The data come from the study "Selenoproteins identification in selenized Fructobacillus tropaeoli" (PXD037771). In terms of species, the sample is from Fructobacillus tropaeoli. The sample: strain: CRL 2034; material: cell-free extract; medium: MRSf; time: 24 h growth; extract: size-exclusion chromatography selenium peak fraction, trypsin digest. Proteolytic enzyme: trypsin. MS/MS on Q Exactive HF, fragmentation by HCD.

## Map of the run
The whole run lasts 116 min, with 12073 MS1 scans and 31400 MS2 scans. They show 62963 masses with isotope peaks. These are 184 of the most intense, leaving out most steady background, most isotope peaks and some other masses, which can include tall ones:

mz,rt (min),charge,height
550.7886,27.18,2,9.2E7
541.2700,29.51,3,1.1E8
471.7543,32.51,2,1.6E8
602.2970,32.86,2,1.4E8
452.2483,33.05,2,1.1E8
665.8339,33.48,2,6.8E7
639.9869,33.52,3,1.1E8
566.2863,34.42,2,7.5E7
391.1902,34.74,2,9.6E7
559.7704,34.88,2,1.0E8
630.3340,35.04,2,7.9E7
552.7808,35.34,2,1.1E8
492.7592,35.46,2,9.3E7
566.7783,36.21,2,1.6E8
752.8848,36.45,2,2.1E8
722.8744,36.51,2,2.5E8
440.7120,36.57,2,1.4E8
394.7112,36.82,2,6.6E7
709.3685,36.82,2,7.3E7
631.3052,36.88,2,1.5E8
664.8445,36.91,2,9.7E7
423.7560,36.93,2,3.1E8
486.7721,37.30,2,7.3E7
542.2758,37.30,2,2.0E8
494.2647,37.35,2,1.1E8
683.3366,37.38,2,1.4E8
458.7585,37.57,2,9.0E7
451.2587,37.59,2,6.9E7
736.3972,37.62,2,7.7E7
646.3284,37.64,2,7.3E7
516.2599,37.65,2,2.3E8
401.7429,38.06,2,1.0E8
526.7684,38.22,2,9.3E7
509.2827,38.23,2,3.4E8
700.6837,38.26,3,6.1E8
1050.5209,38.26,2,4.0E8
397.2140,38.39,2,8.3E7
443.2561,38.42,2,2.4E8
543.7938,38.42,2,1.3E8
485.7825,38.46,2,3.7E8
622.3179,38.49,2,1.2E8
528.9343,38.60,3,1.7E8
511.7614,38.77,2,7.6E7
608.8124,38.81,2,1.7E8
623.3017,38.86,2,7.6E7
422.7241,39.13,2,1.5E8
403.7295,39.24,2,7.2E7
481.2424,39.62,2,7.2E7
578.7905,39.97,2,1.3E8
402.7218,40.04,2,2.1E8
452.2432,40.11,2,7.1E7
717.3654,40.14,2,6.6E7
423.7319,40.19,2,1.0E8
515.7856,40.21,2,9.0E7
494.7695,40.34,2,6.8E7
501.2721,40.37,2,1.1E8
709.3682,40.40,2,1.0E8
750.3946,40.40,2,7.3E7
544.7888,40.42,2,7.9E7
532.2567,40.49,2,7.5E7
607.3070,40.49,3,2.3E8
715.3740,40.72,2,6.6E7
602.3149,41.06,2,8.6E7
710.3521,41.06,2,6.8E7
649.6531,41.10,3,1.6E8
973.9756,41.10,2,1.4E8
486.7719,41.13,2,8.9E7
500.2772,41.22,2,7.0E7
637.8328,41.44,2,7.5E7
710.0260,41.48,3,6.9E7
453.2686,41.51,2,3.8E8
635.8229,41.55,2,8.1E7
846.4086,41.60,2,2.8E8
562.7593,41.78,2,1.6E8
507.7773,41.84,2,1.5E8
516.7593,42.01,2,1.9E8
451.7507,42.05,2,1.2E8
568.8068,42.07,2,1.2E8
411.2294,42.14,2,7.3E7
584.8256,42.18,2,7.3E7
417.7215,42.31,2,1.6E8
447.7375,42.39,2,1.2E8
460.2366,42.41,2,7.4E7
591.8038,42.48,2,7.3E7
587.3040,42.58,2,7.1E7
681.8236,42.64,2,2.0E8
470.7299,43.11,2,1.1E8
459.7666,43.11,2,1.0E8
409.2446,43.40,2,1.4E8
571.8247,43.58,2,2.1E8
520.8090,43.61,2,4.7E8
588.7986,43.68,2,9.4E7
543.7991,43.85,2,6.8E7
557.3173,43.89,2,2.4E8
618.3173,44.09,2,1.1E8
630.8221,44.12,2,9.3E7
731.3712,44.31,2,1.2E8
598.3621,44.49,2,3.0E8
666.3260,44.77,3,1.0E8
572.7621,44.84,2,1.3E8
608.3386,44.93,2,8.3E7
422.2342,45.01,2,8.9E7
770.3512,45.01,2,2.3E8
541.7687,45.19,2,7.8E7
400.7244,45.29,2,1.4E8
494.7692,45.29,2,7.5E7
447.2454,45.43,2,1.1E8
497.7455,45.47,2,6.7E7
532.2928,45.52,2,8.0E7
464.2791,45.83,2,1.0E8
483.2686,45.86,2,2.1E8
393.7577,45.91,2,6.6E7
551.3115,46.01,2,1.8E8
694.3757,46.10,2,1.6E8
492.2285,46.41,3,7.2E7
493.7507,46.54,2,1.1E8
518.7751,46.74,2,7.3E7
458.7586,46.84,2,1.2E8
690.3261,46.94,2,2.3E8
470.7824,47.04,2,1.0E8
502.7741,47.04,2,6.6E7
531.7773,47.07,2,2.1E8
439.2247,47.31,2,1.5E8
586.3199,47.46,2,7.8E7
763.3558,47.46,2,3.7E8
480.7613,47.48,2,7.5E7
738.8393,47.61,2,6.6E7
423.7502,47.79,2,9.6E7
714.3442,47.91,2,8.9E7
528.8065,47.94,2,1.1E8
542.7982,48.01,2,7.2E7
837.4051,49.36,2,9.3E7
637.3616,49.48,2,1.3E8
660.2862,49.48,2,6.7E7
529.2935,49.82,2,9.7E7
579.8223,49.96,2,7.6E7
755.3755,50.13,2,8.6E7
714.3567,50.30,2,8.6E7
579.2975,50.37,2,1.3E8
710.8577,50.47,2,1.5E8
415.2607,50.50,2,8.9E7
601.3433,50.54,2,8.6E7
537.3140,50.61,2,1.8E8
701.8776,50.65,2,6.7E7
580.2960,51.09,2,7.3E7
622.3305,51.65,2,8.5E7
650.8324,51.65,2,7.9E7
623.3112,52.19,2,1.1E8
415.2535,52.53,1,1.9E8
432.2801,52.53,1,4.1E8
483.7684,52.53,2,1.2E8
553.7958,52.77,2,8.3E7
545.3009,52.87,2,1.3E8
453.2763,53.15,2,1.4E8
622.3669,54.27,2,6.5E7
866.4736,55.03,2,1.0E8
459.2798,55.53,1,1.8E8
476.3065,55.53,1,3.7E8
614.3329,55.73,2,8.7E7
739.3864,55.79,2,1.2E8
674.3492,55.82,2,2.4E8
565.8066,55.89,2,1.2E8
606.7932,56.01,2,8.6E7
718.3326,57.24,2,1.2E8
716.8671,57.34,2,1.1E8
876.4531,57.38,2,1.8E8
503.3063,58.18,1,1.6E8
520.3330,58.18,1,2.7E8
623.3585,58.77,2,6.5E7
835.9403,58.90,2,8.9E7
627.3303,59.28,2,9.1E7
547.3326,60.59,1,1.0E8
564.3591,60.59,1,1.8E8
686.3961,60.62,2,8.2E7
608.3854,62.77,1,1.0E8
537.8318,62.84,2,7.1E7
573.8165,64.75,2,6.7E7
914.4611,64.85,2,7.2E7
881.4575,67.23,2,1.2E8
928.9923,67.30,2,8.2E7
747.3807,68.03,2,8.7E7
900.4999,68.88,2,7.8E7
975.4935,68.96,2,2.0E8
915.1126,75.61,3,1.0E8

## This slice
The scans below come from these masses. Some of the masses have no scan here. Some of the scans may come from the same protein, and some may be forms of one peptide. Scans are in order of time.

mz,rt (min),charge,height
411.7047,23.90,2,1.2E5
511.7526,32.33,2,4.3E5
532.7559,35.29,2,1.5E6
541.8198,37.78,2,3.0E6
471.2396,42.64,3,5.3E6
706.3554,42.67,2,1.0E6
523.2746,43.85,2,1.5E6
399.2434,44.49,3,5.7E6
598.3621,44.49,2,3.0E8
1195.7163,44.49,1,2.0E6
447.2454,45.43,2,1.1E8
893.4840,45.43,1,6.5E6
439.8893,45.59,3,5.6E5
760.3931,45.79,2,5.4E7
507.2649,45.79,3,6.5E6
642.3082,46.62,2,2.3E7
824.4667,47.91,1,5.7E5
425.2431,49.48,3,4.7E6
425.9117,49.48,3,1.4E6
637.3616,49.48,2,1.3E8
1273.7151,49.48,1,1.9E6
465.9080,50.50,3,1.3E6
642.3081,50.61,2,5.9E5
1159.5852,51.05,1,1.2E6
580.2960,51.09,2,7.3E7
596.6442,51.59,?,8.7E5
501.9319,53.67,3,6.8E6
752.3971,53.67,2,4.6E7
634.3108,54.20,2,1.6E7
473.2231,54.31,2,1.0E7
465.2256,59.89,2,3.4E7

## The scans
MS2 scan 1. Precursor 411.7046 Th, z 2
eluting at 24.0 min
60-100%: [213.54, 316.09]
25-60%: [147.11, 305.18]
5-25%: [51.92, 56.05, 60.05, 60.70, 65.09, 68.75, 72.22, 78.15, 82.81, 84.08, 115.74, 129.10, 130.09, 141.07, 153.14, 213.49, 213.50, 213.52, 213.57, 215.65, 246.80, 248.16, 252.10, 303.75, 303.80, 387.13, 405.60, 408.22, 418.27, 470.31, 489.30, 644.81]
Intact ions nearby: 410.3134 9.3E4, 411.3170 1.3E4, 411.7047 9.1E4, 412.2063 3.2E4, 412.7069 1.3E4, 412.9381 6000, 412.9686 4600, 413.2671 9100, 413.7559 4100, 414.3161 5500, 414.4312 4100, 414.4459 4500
Proposed peptides:
#1 EGM(ox)AIGTK, very high
Fragment assignments: b3-H2O = 316.09, y3 = 305.18, y1 = 147.11, y1-H2O = 129.10, y4 = 418.27, y5 = 489.30, y1-NH3 = 130.09, imm K-NH3 = 84.08, b4-H2O = 387.13, y2 = 248.16

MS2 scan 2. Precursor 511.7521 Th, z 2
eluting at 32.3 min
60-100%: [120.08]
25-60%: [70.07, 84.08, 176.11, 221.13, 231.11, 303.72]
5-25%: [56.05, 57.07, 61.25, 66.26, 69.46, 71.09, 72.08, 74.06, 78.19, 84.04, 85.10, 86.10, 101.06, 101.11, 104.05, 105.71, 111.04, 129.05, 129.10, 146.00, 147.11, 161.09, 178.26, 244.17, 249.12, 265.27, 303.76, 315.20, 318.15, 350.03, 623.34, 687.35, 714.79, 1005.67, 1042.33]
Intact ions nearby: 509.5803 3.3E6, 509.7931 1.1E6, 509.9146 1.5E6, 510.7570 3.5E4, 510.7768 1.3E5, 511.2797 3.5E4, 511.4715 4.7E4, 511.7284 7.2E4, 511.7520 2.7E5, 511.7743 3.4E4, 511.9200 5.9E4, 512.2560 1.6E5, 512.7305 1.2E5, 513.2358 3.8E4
Proposed peptides:
#1 FTSPM(ox)QAPK, very high
Fragment assignments: imm F = 120.08, imm K-NH3 = 84.08, a2 = 221.13, imm P = 70.07, b2-H2O = 231.11, y1-H2O = 129.10, y2 = 244.17, b2 = 249.12, y6 = 687.35, imm M = 104.05, b3-H2O = 318.15, imm T = 74.06, imm Q-NH3 = 84.04, y1 = 147.11, imm K = 101.11, y3 = 315.20

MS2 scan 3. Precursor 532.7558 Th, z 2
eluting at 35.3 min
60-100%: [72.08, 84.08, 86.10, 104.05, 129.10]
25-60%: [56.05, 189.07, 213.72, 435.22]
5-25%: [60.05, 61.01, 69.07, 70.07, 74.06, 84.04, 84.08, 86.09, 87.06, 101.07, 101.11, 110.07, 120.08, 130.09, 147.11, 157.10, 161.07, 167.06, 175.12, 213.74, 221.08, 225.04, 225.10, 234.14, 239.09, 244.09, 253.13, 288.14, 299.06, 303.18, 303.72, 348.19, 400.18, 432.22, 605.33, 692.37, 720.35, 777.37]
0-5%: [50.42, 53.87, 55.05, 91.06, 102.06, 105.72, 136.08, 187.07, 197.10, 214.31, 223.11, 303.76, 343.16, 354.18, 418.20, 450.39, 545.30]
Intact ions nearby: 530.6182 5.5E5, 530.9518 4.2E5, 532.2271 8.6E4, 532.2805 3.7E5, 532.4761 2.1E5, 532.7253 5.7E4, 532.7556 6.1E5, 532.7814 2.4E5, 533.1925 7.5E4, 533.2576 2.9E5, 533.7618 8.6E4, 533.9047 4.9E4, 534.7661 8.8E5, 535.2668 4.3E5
Proposed peptides:
#1 MGVGDAVSNSK, very high
Fragment assignments: imm K-NH3 = 84.08, imm V = 72.08, imm M = 104.05, y1-H2O = 129.10, b2 = 189.07, y4 = 435.22, y8 = 777.37, y1 = 147.11, b3 = 288.14, y3 = 348.19, y1-NH3 = 130.09, y6 = 605.33, int. GDA = 244.09, y7 = 720.35, y2 = 234.14, imm K = 101.11, a2 = 161.07, imm N = 87.06, imm S = 60.05, y4-NH3 = 418.20, int. VGDA = 343.16

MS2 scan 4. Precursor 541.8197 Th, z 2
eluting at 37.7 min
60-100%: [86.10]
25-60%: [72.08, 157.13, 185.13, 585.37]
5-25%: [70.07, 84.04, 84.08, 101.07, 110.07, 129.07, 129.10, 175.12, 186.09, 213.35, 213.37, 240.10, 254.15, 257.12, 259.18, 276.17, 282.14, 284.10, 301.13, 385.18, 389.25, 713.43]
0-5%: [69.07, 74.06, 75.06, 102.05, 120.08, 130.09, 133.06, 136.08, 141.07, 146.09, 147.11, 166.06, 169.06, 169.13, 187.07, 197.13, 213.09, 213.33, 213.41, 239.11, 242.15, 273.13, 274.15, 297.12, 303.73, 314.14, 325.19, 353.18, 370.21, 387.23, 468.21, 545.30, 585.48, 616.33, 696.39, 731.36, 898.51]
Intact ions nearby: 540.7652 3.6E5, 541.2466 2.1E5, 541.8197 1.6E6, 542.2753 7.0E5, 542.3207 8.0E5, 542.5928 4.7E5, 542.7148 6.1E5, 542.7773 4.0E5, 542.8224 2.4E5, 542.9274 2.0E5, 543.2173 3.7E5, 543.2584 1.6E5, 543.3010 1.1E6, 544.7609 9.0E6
Proposed peptides:
#1 IAGQQPVITR, very high
Fragment assignments: imm L/I = 86.10, y5 = 585.37, a2 = 157.13, b2 = 185.13, imm V = 72.08, imm Q = 101.07, int. GQ = 186.09, int. QQ = 257.12, imm P = 70.07, y6 = 713.43, y2 = 276.17, y1 = 175.12, imm Q-NH3 = 84.04, int. AG = 129.07, y3 = 389.25, int. AGQQ = 385.18, int. GQQ = 314.14, b4 = 370.21, int. PV = 197.13, b4-NH3 = 353.18, imm T = 74.06, b3 = 242.15, int. QPV = 325.19, y8 = 898.51, int. PV-CO = 169.13

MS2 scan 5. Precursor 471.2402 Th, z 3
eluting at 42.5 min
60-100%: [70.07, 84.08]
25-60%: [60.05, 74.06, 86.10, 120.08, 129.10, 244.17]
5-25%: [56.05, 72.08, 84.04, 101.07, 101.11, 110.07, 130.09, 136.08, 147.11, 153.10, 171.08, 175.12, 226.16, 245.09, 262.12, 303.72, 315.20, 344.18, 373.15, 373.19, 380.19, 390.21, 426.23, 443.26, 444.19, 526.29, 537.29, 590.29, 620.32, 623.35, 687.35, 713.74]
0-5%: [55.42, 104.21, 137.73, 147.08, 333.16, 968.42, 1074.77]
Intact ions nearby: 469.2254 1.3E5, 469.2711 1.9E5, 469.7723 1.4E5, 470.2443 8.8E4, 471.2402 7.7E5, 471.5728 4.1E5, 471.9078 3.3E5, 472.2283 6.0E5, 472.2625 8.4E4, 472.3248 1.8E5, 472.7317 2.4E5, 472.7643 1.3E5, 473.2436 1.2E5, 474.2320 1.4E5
Relative to scan 2, this peptide measures about 389.21 Da heavier. Recurring here: that scan's y1, y2, y3 and y6.
Proposed peptides:
#1 KFNFTSPM(ox)QAPK, very high
Fragment assignments: imm P = 70.07, imm K-NH3 = 84.08, imm F = 120.08, y1-H2O = 129.10, imm S = 60.05, y1++ = 74.06, y2 = 244.17, y6 = 687.35, int. FN = 262.12, y1 = 147.11, int. PM(ox)QA = 444.19, b3 = 390.21, imm Q-NH3 = 84.04, y6-CH4SO = 623.35, y2-H2O = 226.16, y4 = 443.26, imm Q = 101.07, y4-NH3 = 426.23, int. PM(ox) = 245.09, b3-NH3 = 373.19, y3 = 315.20, y1-NH3 = 130.09, b5-H2O = 620.32, y6++ = 344.18, b4 = 537.29, y5 = 590.29, a1 = 101.11

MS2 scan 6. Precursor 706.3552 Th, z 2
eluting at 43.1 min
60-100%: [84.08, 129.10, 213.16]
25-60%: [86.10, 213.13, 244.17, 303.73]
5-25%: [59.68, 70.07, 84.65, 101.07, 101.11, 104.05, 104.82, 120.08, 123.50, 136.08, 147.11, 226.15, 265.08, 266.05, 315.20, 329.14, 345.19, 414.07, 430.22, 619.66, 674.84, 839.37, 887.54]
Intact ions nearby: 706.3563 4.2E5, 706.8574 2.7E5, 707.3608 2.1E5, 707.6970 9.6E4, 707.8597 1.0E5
The same neutral mass as scan 5, in a different charge state. Shared peaks include scan 5's y1, y2 and y3.
Proposed peptides:
#1 KFNFTSPM(ox)QAPK, high
Fragment assignments: y1-H2O = 129.10, imm K-NH3 = 84.08, y2 = 244.17, a1 = 101.11, imm P = 70.07, imm F = 120.08, y1 = 147.11, y2-H2O = 226.15, y3 = 315.20, imm Q = 101.07, imm M = 104.05

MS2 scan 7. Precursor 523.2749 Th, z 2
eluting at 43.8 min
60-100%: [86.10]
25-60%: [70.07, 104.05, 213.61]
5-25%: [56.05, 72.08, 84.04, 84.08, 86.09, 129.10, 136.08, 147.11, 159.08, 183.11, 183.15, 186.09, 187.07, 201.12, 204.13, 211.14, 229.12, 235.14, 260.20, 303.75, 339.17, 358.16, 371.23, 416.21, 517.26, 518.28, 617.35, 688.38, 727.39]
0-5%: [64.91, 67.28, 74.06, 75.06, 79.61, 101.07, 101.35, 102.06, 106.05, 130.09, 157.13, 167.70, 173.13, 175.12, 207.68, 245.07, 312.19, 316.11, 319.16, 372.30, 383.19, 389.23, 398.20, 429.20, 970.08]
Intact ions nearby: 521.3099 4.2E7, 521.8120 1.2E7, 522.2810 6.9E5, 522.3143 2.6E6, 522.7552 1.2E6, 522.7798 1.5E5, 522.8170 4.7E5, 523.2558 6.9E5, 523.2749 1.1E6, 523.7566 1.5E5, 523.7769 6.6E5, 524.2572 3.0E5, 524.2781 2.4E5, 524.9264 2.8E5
Proposed peptides:
#1 LDEAVEELK, very high
Fragment assignments: imm L/I = 86.10, a2 = 201.12, b2 = 229.12, imm V = 72.08, y1 = 147.11, y2 = 260.20, imm K-NH3 = 84.08, y1-H2O = 129.10, y6 = 688.38, y4 = 518.28, imm E-H2O = 84.04, b3 = 358.16, y5 = 617.35, y3-H2O = 371.23, y1-NH3 = 130.09, b4 = 429.20, imm E = 102.06, y3 = 389.23, int. DEA = 316.11

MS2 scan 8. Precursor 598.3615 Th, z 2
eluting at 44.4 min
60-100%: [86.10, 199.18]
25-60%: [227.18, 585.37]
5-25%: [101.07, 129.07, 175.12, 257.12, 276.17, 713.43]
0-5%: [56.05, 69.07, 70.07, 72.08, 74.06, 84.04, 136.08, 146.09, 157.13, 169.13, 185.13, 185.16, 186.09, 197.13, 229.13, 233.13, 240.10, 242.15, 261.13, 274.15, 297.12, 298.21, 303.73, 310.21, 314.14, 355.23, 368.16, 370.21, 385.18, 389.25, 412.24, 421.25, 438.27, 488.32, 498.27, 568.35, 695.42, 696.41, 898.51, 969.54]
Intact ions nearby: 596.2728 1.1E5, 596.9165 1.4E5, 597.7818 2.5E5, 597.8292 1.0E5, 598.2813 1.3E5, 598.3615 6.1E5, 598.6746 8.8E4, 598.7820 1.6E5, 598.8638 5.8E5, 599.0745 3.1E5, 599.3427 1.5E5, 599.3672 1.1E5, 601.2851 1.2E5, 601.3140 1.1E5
Relative to scan 4, the neutral mass is about 113.08 Da heavier. Recurring here: scan 4's y1, y2, y3, y5, y6 and y8. Moved by the same mass: that scan's b2 to 298.21 (b3 here), b3 to 355.23 (b4 here).
Proposed peptides:
#1 LIAGQQPVITR, very high
Fragment assignments: imm L/I = 86.10, a2 = 199.18, b2 = 227.18, y5 = 585.37, int. QQ = 257.12, imm Q = 101.07, y2 = 276.17, y6 = 713.43, int. AG = 129.07, y1 = 175.12, y3 = 389.25, int. AGQQ = 385.18, int. GQ = 186.09, b3 = 298.21, int. IAGQ = 370.21, imm V = 72.08, int. IA = 185.13, imm P = 70.07, int. GQQ = 314.14, imm Q-NH3 = 84.04, y9 = 969.54, int. PV = 197.13, y8 = 898.51, int. IA-CO = 157.13, int. PV-CO = 169.13, int. IAG = 242.15, imm T = 74.06, y4 = 488.32, y5-NH3 = 568.35, b4 = 355.23, y6-NH3 = 696.41, int. PVI = 310.21, int. QPVI = 438.27, y7-H2O++ = 412.24, int. QQ-CO = 229.13, y6-H2O = 695.42, y7++ = 421.25

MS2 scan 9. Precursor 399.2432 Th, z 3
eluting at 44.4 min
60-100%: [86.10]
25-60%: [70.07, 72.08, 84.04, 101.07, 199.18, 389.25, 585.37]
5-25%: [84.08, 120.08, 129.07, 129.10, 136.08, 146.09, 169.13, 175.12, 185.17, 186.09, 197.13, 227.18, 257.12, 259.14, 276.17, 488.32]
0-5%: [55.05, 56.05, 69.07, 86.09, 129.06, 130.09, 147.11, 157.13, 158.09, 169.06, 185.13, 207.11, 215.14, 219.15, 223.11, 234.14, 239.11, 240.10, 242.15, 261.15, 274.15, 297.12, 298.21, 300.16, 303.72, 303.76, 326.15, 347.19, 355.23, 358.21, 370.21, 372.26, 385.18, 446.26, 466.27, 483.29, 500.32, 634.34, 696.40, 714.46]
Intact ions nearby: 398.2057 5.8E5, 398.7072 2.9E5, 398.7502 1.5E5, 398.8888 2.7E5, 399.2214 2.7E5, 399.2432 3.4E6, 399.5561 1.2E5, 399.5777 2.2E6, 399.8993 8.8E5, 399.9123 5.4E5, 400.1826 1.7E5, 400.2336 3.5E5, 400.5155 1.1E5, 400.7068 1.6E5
Same neutral mass as scan 8, in a different charge state and at about the same time. Recurring here: that scan's b2, b3, b4, y1, y2, y3, y4 and y5.
Proposed peptides:
#1 LIAGQQPVITR, very high
Fragment assignments: imm L/I = 86.10, imm Q-NH3 = 84.04, imm P = 70.07, a2 = 199.18, imm V = 72.08, y5 = 585.37, imm Q = 101.07, y3 = 389.25, int. AG = 129.07, b2 = 227.18, y1 = 175.12, int. QQ = 257.12, int. PV-CO = 169.13, y2 = 276.17, y4 = 488.32, int. GQ = 186.09, int. PV = 197.13, y2-NH3 = 259.14, b3 = 298.21, int. IA = 185.13, b4 = 355.23, int. IAG = 242.15, int. IA-CO = 157.13, b5 = 483.29, int. IAGQ = 370.21, y1-NH3 = 158.09, int. AGQQ = 385.18, int. IT = 215.14, y6-NH3 = 696.40, b5-NH3 = 466.27

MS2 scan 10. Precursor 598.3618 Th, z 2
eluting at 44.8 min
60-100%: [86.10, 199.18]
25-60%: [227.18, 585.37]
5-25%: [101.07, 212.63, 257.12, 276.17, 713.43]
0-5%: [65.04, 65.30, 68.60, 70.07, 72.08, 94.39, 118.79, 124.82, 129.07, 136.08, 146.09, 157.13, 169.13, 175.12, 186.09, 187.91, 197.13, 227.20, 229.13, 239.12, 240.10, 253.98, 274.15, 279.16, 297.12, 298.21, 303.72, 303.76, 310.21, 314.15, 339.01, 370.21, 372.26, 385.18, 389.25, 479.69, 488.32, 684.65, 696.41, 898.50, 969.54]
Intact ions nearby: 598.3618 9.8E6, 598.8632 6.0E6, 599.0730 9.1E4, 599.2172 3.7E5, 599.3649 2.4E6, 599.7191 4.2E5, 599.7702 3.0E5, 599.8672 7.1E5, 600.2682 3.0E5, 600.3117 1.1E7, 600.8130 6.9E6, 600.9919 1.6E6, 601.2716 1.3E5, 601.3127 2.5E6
Same precursor as scan 8 and at about the same time. The peaks in common include that scan's y1, y2, y3, y4, y5, y6, y8 and y9.
Proposed peptides:
#1 LIAGQQPVITR, very high
Fragment assignments: imm L/I = 86.10, a2 = 199.18, y5 = 585.37, b2 = 227.18, int. QQ = 257.12, imm Q = 101.07, y6 = 713.43, y2 = 276.17, int. AG = 129.07, y3 = 389.25, b3 = 298.21, y1 = 175.12, int. GQ = 186.09, int. AGQQ = 385.18, y9 = 969.54, int. IAGQ = 370.21, imm P = 70.07, imm V = 72.08, y6-NH3 = 696.41, int. PV = 197.13, int. GQQ = 314.15, y8 = 898.50, int. PVI = 310.21, int. PV-CO = 169.13, y4 = 488.32, int. QQ-CO = 229.13

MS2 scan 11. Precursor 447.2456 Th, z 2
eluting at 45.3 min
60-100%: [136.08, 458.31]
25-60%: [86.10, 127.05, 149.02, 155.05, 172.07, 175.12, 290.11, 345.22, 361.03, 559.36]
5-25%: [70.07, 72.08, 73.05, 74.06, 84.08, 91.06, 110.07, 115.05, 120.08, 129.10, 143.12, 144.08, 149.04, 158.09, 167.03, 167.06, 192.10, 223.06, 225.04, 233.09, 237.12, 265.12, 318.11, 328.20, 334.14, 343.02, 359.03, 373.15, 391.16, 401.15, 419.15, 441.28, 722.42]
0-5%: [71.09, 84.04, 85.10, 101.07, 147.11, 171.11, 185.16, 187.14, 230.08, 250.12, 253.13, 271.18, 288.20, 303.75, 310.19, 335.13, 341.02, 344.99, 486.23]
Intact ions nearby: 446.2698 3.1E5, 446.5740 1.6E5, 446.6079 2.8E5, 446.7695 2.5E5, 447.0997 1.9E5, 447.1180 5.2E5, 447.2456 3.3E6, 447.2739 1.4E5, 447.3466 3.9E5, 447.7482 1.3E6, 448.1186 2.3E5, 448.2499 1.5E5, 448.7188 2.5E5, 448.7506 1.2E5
Proposed peptides:
#1 GNYTLGIR, very high
Fragment assignments: imm Y = 136.08, y4 = 458.31, y3 = 345.22, y5 = 559.36, b2 = 172.07, imm L/I = 86.10, y1 = 175.12, b2-NH3 = 155.05, y6 = 722.42, int. YT-CO = 237.12, y3-NH3 = 328.20, y1-NH3 = 158.09, b3-NH3 = 318.11, b4-NH3 = 419.15, int. LG-CO = 143.12, int. YT = 265.12, y4-NH3 = 441.28, a2 = 144.08, imm T = 74.06, y2 = 288.20, int. LG = 171.11, b3 = 335.13, y2-NH3 = 271.18

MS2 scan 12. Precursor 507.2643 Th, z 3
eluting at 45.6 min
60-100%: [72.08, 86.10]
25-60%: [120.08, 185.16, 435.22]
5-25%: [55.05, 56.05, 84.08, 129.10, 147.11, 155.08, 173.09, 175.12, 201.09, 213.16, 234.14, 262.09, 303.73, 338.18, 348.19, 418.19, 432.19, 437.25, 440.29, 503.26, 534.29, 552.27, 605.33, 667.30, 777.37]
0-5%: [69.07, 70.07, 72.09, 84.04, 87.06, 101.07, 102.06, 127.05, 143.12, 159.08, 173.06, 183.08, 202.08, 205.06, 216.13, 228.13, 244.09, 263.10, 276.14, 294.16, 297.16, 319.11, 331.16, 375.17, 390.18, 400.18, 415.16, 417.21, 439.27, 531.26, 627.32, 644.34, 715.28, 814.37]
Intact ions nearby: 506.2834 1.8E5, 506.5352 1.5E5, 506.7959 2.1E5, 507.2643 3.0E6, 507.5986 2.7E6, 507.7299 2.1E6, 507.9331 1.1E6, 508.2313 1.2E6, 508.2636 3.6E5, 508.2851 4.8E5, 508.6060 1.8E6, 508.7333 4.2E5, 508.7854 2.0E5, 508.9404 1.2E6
Compared with scan 3, the neutral mass is about 455.27 Da heavier. Shared peaks include scan 3's y1, y2, y3, y4, y6 and y8. Shifted by that mass: that scan's b2 to 644.34 (b6 here).
Proposed peptides:
#1 IVLNM(ox)GVGDAVSNSK, very high
Fragment assignments: imm V = 72.08, imm L/I = 86.10, y4 = 435.22, a2 = 185.16, b2 = 213.16, y5 = 534.29, y1-H2O = 129.10, y6 = 605.33, y2 = 234.14, y8 = 777.37, b4 = 440.29, y3 = 348.19, y1 = 147.11, int. LNM(ox)G = 432.19, int. NM(ox) = 262.09, imm K-NH3 = 84.08, y4-NH3 = 418.19, int. GDA = 244.09, y6-H2O++ = 294.16, int. LNM(ox) = 375.17, int. GD = 173.06, int. NM(ox)G = 319.11, b6 = 644.34, imm N = 87.06, int. M(ox)G = 205.06, y3-NH3 = 331.16, b6-NH3 = 627.32, int. LN = 228.13, y2-H2O = 216.13, int. SN = 202.08, y4-H2O = 417.21

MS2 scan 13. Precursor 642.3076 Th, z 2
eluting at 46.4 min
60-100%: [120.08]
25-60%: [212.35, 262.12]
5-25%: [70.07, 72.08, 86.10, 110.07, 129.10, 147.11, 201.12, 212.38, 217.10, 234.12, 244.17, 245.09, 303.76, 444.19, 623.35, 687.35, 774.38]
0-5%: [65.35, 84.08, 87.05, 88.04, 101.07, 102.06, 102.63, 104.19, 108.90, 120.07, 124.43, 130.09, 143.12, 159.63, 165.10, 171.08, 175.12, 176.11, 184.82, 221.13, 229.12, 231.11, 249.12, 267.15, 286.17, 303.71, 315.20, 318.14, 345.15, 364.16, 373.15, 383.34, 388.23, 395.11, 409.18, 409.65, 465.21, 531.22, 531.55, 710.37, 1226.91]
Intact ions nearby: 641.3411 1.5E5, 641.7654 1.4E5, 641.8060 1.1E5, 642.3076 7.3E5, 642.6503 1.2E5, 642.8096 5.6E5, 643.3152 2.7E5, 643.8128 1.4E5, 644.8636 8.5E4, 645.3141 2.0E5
Against scan 6, the neutral mass is about 128.10 Da lighter. Recurring here: scan 6's y1, y2 and y3.
Proposed peptides:
#1 FNFTSPM(ox)QAPK, very high
Fragment assignments: imm F = 120.08, b2 = 262.12, b2-NH3 = 245.09, y2 = 244.17, a2 = 234.12, imm P = 70.07, y6 = 687.35, y1-H2O = 129.10, y7 = 774.38, y1 = 147.11, int. PM(ox)QA = 444.19, int. FT = 249.12, y3 = 315.20, imm K-NH3 = 84.08, b3 = 409.18, int. PM(ox)Q = 373.15, int. FT-H2O = 231.11, int. FT-CO = 221.13, y1-NH3 = 130.09, imm Q = 101.07, imm N = 87.05

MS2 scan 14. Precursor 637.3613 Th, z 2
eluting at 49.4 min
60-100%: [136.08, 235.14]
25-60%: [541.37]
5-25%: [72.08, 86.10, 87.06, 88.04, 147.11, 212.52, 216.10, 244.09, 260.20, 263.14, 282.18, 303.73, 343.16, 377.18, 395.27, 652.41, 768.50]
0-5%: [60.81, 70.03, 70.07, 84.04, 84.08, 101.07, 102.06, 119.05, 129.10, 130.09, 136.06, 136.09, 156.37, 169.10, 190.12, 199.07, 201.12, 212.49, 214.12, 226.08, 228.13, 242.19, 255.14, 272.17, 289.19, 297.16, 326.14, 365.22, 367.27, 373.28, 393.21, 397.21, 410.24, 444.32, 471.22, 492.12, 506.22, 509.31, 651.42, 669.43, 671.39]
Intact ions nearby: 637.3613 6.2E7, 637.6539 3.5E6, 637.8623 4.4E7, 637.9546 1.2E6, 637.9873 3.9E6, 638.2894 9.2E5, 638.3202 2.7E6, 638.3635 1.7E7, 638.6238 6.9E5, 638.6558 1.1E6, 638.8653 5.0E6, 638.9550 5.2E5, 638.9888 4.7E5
Proposed peptides:
#1 YVNEVQPALIK, very high
Fragment assignments: a2 = 235.14, imm Y = 136.08, y5 = 541.37, imm V = 72.08, b2 = 263.14, int. NE = 244.09, int. VNE = 343.16, int. PAL = 282.18, y1 = 147.11, imm L/I = 86.10, y6-NH3 = 652.41, int. NE-CO = 216.10, b3 = 377.18, y2 = 260.20, y7 = 768.50, imm N = 87.06, int. PALI = 395.27, int. NE-H2O = 226.08, y1-NH3 = 130.09, y3 = 373.28, y1-H2O = 129.10, y6 = 669.43, b4 = 506.22, int. VN = 214.12, int. PA = 169.10, int. QPA = 297.16, imm P = 70.07, y2-H2O = 242.19, imm E = 102.06, int. VQ = 228.13, int. QPAL = 410.24, imm Q = 101.07, int. NEVQ = 471.22, y4 = 444.32, imm E-H2O = 84.04, imm K-NH3 = 84.08

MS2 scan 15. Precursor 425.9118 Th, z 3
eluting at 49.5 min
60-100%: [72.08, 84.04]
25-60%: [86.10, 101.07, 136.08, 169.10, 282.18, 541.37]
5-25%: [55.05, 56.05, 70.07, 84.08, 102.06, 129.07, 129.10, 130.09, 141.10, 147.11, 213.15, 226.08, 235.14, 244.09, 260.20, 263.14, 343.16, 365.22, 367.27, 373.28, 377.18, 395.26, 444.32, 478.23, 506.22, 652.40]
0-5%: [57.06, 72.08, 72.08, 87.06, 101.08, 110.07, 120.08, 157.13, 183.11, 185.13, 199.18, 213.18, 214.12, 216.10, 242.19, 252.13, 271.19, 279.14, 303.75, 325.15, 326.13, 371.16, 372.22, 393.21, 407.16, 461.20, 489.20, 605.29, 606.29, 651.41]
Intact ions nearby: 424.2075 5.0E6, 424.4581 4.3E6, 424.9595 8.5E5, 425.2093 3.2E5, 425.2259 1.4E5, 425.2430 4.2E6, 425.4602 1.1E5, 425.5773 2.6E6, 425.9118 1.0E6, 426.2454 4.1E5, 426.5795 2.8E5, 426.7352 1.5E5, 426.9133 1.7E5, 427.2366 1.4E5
Proposed peptides:
#1 YVNEVQPALIK with an M+2 precursor, very high
Fragment assignments: imm V = 72.08, imm E-H2O = 84.04, imm Q = 101.07, int. PAL = 282.18, imm Y = 136.08, int. PA = 169.10, imm L/I = 86.10, y5 = 541.37, int. NE = 244.09, imm P = 70.07, a2 = 235.14, b4 = 506.22, b3 = 377.18, y1 = 147.11, int. VNE = 343.16, b2 = 263.14, y2 = 260.20, y1-H2O = 129.10, imm K-NH3 = 84.08, y3 = 373.28, y1-NH3 = 130.09, int. NE-H2O = 226.08, y4 = 444.32, imm E = 102.06, y6-NH3 = 652.40, int. PA-CO = 141.10, a4 = 478.23, int. PALI = 395.26, int. VNE-H2O = 325.15, int. NE-CO = 216.10, imm N = 87.06, b4-NH3 = 489.20, int. VN = 214.12, int. AL = 185.13, int. AL-CO = 157.13, y2-H2O = 242.19, y5++ = 271.19, b5 isotope = 606.29, b5 = 605.29

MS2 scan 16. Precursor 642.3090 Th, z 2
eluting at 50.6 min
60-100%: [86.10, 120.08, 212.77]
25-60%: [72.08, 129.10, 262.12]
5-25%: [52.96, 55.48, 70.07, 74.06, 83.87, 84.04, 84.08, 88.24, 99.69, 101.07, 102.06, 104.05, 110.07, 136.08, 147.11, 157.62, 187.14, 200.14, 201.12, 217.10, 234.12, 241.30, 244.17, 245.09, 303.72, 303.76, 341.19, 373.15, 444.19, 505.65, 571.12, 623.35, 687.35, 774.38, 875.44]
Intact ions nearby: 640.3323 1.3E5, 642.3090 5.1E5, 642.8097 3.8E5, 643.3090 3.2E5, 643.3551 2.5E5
The same precursor as scan 13, but 4 min later. Recurring here: that scan's b2, y1, y2, y6 and y7.
Proposed peptides:
#1 FNFTSPM(ox)QAPK, very high
Fragment assignments: imm F = 120.08, b2 = 262.12, y1-H2O = 129.10, b2-NH3 = 245.09, imm P = 70.07, y1 = 147.11, imm Q = 101.07, y6 = 687.35, imm K-NH3 = 84.08, a2 = 234.12, imm Q-NH3 = 84.04, y2 = 244.17, imm T = 74.06, imm M = 104.05, int. PM(ox)QA = 444.19, y8 = 875.44, y6-CH4SO = 623.35, y7 = 774.38

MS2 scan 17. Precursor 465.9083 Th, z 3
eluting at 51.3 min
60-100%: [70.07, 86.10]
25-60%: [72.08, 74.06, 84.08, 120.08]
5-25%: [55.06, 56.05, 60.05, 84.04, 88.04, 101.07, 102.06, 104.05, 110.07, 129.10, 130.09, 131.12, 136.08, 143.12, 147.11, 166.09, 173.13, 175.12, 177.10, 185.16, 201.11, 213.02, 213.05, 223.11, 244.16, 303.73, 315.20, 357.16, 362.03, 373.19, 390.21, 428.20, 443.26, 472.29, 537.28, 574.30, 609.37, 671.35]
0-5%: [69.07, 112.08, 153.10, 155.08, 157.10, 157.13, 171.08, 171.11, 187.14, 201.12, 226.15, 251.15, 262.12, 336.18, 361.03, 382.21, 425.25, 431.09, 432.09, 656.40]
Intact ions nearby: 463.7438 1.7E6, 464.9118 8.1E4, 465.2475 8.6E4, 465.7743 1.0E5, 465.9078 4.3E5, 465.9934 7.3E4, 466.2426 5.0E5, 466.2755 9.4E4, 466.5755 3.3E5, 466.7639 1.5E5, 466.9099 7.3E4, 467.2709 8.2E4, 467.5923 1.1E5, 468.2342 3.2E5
Relative to scan 6, the neutral mass is about 15.99 Da lighter. The peaks in common include scan 6's y1, y2 and y3.
Proposed peptides:
#1 KFNFTSPMQAPK, very high
Fragment assignments: imm P = 70.07, imm F = 120.08, imm K-NH3 = 84.08, y1++ = 74.06, imm S = 60.05, y2 = 244.16, y1-H2O = 129.10, imm Q-NH3 = 84.04, imm Q = 101.07, y1 = 147.11, y1-NH3 = 130.09, y5 = 574.30, y6 = 671.35, int. PMQA = 428.20, b3 = 390.21, int. PMQ = 357.16, y3 = 315.20, b3-NH3 = 373.19, imm M = 104.05, y4 = 443.26, b4 = 537.28, y2-H2O = 226.15, y6++ = 336.18, y4-H2O = 425.25

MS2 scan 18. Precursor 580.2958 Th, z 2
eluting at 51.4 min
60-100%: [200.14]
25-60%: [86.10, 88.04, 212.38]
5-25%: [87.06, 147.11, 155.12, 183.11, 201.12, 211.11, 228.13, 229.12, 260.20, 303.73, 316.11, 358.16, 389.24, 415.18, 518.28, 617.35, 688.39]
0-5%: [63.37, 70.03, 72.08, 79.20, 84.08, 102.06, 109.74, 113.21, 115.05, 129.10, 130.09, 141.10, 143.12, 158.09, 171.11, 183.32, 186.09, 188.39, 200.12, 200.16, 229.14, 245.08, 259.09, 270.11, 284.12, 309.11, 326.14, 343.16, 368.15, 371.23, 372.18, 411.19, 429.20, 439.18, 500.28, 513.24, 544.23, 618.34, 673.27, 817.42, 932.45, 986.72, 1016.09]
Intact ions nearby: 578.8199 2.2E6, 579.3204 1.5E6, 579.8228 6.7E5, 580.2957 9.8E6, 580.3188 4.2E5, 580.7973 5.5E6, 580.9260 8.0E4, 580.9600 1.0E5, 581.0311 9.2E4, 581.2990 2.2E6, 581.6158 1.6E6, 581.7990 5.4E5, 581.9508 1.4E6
Relative to scan 7, the neutral mass is about 114.04 Da heavier. The peaks in common include scan 7's y1, y2, y3, y4, y5 and y6. Moved by the same mass: scan 7's b2 to 343.16 (b3 here).
Proposed peptides:
#1 NLDEAVEELK, very high
Fragment assignments: a2 = 200.14, imm L/I = 86.10, imm D = 88.04, b2 = 228.13, y2 = 260.20, y4 = 518.28, int. DEA = 316.11, a1 = 87.06, y1 = 147.11, int. LD-CO = 201.12, y6 = 688.39, int. LD = 229.12, y3 = 389.24, y5 = 617.35, b2-NH3 = 211.11, int. DEAV = 415.18, int. LDE = 358.16, y1-H2O = 129.10, b3 = 343.16, y3-H2O = 371.23, imm K-NH3 = 84.08, int. LDEA = 429.20, imm V = 72.08, int. EE = 259.09, int. DE = 245.08, imm E = 102.06, int. EEL = 372.18, y1-NH3 = 130.09, int. AV = 171.11, y8 = 932.45, b3-NH3 = 326.14, y7 = 817.42, int. AV-CO = 143.12

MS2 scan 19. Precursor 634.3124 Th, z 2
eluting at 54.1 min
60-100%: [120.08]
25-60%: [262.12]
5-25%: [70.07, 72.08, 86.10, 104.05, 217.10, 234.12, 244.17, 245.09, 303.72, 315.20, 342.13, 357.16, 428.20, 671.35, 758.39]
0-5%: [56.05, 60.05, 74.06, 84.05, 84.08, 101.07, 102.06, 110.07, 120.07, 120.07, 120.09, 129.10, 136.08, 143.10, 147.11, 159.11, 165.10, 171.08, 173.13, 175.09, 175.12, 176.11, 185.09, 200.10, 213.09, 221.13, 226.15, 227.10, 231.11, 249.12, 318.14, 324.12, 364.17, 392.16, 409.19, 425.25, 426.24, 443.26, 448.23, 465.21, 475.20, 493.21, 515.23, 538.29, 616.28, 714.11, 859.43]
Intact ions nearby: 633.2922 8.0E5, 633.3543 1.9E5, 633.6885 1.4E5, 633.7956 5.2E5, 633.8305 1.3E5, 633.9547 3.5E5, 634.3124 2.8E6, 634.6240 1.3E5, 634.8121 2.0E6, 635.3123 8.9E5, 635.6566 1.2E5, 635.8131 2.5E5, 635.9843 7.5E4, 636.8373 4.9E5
Against scan 13, this peptide measures about 15.99 Da lighter. Shared peaks include scan 13's b2, b3, y1, y2 and y3. Moved by the same mass: that scan's y6 to 671.35, y7 to 758.39.
Proposed peptides:
#1 FNFTSPMQAPK, very high
Fragment assignments: imm F = 120.08, b2 = 262.12, b2-NH3 = 245.09, y2 = 244.17, a2 = 234.12, y6 = 671.35, imm P = 70.07, int. PMQ = 357.16, imm M = 104.05, y3 = 315.20, int. PMQA = 428.20, y7 = 758.39, y1-H2O = 129.10, imm Q-NH3 = 84.05, imm T = 74.06, y1 = 147.11, imm Q = 101.07, b3 = 409.19, int. FT = 249.12, int. SP = 185.09, y2-H2O = 226.15, y8 = 859.43, imm K-NH3 = 84.08, imm S = 60.05, int. FT-CO = 221.13, y4 = 443.26, int. QA = 200.10, int. FT-H2O = 231.11, y4-NH3 = 426.24, b3-NH3 = 392.16, y4-H2O = 425.25, b4-NH3 = 493.21

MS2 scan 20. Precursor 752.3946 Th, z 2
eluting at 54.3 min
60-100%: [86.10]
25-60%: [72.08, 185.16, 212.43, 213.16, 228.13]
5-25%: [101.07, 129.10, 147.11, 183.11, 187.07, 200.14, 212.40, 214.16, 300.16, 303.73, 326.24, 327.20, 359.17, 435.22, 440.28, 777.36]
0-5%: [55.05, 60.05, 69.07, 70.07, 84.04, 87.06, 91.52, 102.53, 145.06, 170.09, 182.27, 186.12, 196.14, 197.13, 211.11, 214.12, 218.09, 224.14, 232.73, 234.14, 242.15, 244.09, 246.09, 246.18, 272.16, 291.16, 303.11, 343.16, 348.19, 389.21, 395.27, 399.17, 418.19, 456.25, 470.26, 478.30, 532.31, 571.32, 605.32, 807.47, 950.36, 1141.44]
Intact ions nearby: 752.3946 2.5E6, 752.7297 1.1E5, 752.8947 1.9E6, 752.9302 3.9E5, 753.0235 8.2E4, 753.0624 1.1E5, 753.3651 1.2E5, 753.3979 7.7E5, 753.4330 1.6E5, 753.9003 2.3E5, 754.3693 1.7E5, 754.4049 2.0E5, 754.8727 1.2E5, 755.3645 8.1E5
Relative to scan 12, this peptide measures about 16.00 Da lighter. Shared peaks include scan 12's b2, b4, y1, y2, y3, y4, y6 and y8.
Proposed peptides:
#1 IVLNMGVGDAVSNSK, very high
Fragment assignments: imm L/I = 86.10, b2 = 213.16, a2 = 185.16, int. LN = 228.13, imm V = 72.08, int. LN-CO = 200.14, y4 = 435.22, y8 = 777.36, b4 = 440.28, b3 = 326.24, int. VLN = 327.20, y1 = 147.11, int. LNM = 359.17, int. DA = 187.07, y1-H2O = 129.10, int. NM = 246.09, imm N = 87.06, int. GVG = 214.12, y2 = 234.14, int. NM-CO = 218.09, y6 = 605.32, y4-NH3 = 418.19, int. NMG = 303.11, b5 = 571.32, y3 = 348.19, int. GDA = 244.09, imm S = 60.05

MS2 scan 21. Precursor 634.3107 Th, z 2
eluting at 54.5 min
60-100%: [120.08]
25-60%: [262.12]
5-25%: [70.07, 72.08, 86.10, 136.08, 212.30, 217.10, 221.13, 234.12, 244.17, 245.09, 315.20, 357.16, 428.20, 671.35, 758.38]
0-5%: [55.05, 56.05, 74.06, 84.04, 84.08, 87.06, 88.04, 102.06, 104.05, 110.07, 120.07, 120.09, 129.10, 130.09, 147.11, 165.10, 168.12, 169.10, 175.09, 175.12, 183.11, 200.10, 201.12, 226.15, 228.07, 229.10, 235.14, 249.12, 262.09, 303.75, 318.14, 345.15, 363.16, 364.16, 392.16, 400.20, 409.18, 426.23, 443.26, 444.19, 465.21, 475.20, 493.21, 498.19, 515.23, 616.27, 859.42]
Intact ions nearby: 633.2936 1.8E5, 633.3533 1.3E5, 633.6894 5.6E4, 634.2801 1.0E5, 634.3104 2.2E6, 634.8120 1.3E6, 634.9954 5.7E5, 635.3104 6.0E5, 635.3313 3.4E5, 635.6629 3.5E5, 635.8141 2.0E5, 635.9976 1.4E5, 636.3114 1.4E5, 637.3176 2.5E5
Same precursor as scan 19 and at about the same time. Shared peaks include scan 19's b2, b3, y1, y2, y3, y4, y6 and y7.
Proposed peptides:
#1 FNFTSPMQAPK, very high
Fragment assignments: imm F = 120.08, b2 = 262.12, y2 = 244.17, b2-NH3 = 245.09, a2 = 234.12, y6 = 671.35, int. PMQ = 357.16, y7 = 758.38, imm P = 70.07, y3 = 315.20, int. PMQA = 428.20, int. FT-CO = 221.13, y1 = 147.11, b3 = 409.18, y1-H2O = 129.10, y4 = 443.26, imm M = 104.05, imm K-NH3 = 84.08, b3-NH3 = 392.16, imm T = 74.06, int. SPMQ = 444.19, y4-NH3 = 426.23, imm N = 87.06, y2-H2O = 226.15, int. FT = 249.12, b4-NH3 = 493.21, int. PM = 229.10, int. QA = 200.10, int. AP = 169.10, imm Q-NH3 = 84.04, y1-NH3 = 130.09, int. NFT = 363.16

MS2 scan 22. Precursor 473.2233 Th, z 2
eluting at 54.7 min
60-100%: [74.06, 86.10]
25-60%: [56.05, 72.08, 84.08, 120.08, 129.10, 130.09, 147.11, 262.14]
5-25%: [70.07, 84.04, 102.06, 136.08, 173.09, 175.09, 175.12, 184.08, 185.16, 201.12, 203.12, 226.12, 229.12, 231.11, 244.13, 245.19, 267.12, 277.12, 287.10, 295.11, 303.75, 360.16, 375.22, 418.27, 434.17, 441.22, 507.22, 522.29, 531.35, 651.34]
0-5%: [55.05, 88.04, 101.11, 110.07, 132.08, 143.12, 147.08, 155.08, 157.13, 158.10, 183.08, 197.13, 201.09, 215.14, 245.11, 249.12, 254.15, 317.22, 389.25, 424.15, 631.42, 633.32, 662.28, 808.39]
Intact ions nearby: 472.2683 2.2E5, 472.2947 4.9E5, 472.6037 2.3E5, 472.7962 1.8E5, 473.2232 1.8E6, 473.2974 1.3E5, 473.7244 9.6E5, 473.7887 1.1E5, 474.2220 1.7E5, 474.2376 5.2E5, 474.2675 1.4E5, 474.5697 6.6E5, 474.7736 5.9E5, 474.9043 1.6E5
Proposed peptides:
#1 M(ox)FEFLDK, very high
Fragment assignments: imm L/I = 86.10, imm K-NH3 = 84.08, y1 = 147.11, y1-H2O = 129.10, imm F = 120.08, y2 = 262.14, y1-NH3 = 130.09, a2 = 267.12, y4 = 522.29, imm E = 102.06, y3 = 375.22, imm E-H2O = 84.04, precursor-CH4SO++ = 441.22, b2 = 295.11, b3-CH4SO = 360.16, y5 = 651.34, b2-CH4SO = 231.11, b4-CH4SO = 507.22, y2-H2O = 244.13, imm D = 88.04, b3 = 424.15, y5-H2O = 633.32, imm K = 101.11, y2-NH3 = 245.11

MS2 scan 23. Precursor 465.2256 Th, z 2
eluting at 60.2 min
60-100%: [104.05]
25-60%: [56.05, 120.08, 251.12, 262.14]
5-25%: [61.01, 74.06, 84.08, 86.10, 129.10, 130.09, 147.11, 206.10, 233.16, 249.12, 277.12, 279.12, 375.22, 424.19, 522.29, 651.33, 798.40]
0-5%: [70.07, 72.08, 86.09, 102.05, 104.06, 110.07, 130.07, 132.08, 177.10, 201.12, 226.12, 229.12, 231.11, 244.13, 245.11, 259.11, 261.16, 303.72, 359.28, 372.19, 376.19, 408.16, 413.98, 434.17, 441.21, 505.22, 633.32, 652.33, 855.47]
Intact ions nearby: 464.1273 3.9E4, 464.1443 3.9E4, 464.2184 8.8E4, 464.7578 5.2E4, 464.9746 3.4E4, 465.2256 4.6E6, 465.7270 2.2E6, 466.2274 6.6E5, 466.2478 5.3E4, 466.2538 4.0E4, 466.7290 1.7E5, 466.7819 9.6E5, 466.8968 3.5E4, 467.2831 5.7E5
Relative to scan 22, the neutral mass is about 16.00 Da lighter. The peaks in common include scan 22's y1, y2, y3, y4 and y5. Shifted by that mass: that scan's b2 to 279.12, b3 to 408.16.
Proposed peptides:
#1 MFEFLDK, very high
Fragment assignments: imm M = 104.05, a2 = 251.12, imm F = 120.08, y2 = 262.14, int. FE = 277.12, imm L/I = 86.10, y1 = 147.11, y3 = 375.22, int. FEF = 424.19, y1-H2O = 129.10, int. FE-CO = 249.12, y4 = 522.29, imm K-NH3 = 84.08, y5 = 651.33, y1-NH3 = 130.09, b2 = 279.12, y6 = 798.40, int. FL-CO = 233.16, y5-H2O = 633.32, int. FLD = 376.19, y2-H2O = 244.13, int. FL = 261.16, int. LD = 229.12, int. FE-H2O = 259.11, imm E = 102.05, int. EFLD = 505.22, y2-NH3 = 245.11, int. LD-CO = 201.12, b3 = 408.16

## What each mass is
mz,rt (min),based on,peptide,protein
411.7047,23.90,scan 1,EGM(ox)AIGTK,rplE
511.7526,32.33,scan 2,FTSPM(ox)QAPK,rplE
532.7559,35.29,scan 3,MGVGDAVSNSK,rplE
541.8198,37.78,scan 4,IAGQQPVITR,rplE
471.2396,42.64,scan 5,KFNFTSPM(ox)QAPK,rplE
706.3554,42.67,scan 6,KFNFTSPM(ox)QAPK,rplE
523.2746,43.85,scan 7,LDEAVEELK,rplE
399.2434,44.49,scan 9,LIAGQQPVITR,rplE
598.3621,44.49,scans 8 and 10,LIAGQQPVITR,rplE
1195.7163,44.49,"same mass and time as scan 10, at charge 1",LIAGQQPVITR,rplE
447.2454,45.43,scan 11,GNYTLGIR,rplE
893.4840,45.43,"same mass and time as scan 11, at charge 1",GNYTLGIR,rplE
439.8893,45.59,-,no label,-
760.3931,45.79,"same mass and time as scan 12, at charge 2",IVLNM(ox)GVGDAVSNSK,rplE
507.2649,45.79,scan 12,IVLNM(ox)GVGDAVSNSK,rplE
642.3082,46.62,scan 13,FNFTSPM(ox)QAPK,rplE
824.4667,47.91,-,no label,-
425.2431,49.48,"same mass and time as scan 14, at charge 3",YVNEVQPALIK,rplE
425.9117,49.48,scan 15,YVNEVQPALIK with an M+2 precursor,rplE
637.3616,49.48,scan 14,YVNEVQPALIK,rplE
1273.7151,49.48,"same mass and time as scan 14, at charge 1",YVNEVQPALIK,rplE
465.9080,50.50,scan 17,KFNFTSPMQAPK,rplE
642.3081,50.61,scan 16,FNFTSPM(ox)QAPK,rplE
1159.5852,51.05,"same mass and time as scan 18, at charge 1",NLDEAVEELK,rplE
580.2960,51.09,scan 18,NLDEAVEELK,rplE
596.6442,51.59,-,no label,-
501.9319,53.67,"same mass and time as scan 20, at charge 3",IVLNMGVGDAVSNSK,rplE
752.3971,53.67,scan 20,IVLNMGVGDAVSNSK,rplE
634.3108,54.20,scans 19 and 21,FNFTSPMQAPK,rplE
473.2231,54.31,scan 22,M(ox)FEFLDK,rplE
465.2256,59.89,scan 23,MFEFLDK,rplE

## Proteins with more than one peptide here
- Scans 1, 2, 3, 4, 5, 6, 7, 8, 9, 10, 11, 12, 13, 14, 15, 16, 17, 18, 19, 20, 21, 22 and 23: 13 peptides of Large ribosomal subunit protein uL5 (rplE, A0A3F3HBK9). These scans cover residues 9-31, 35-70, 82-89, 97-103 and 127-134 of its 180 residues.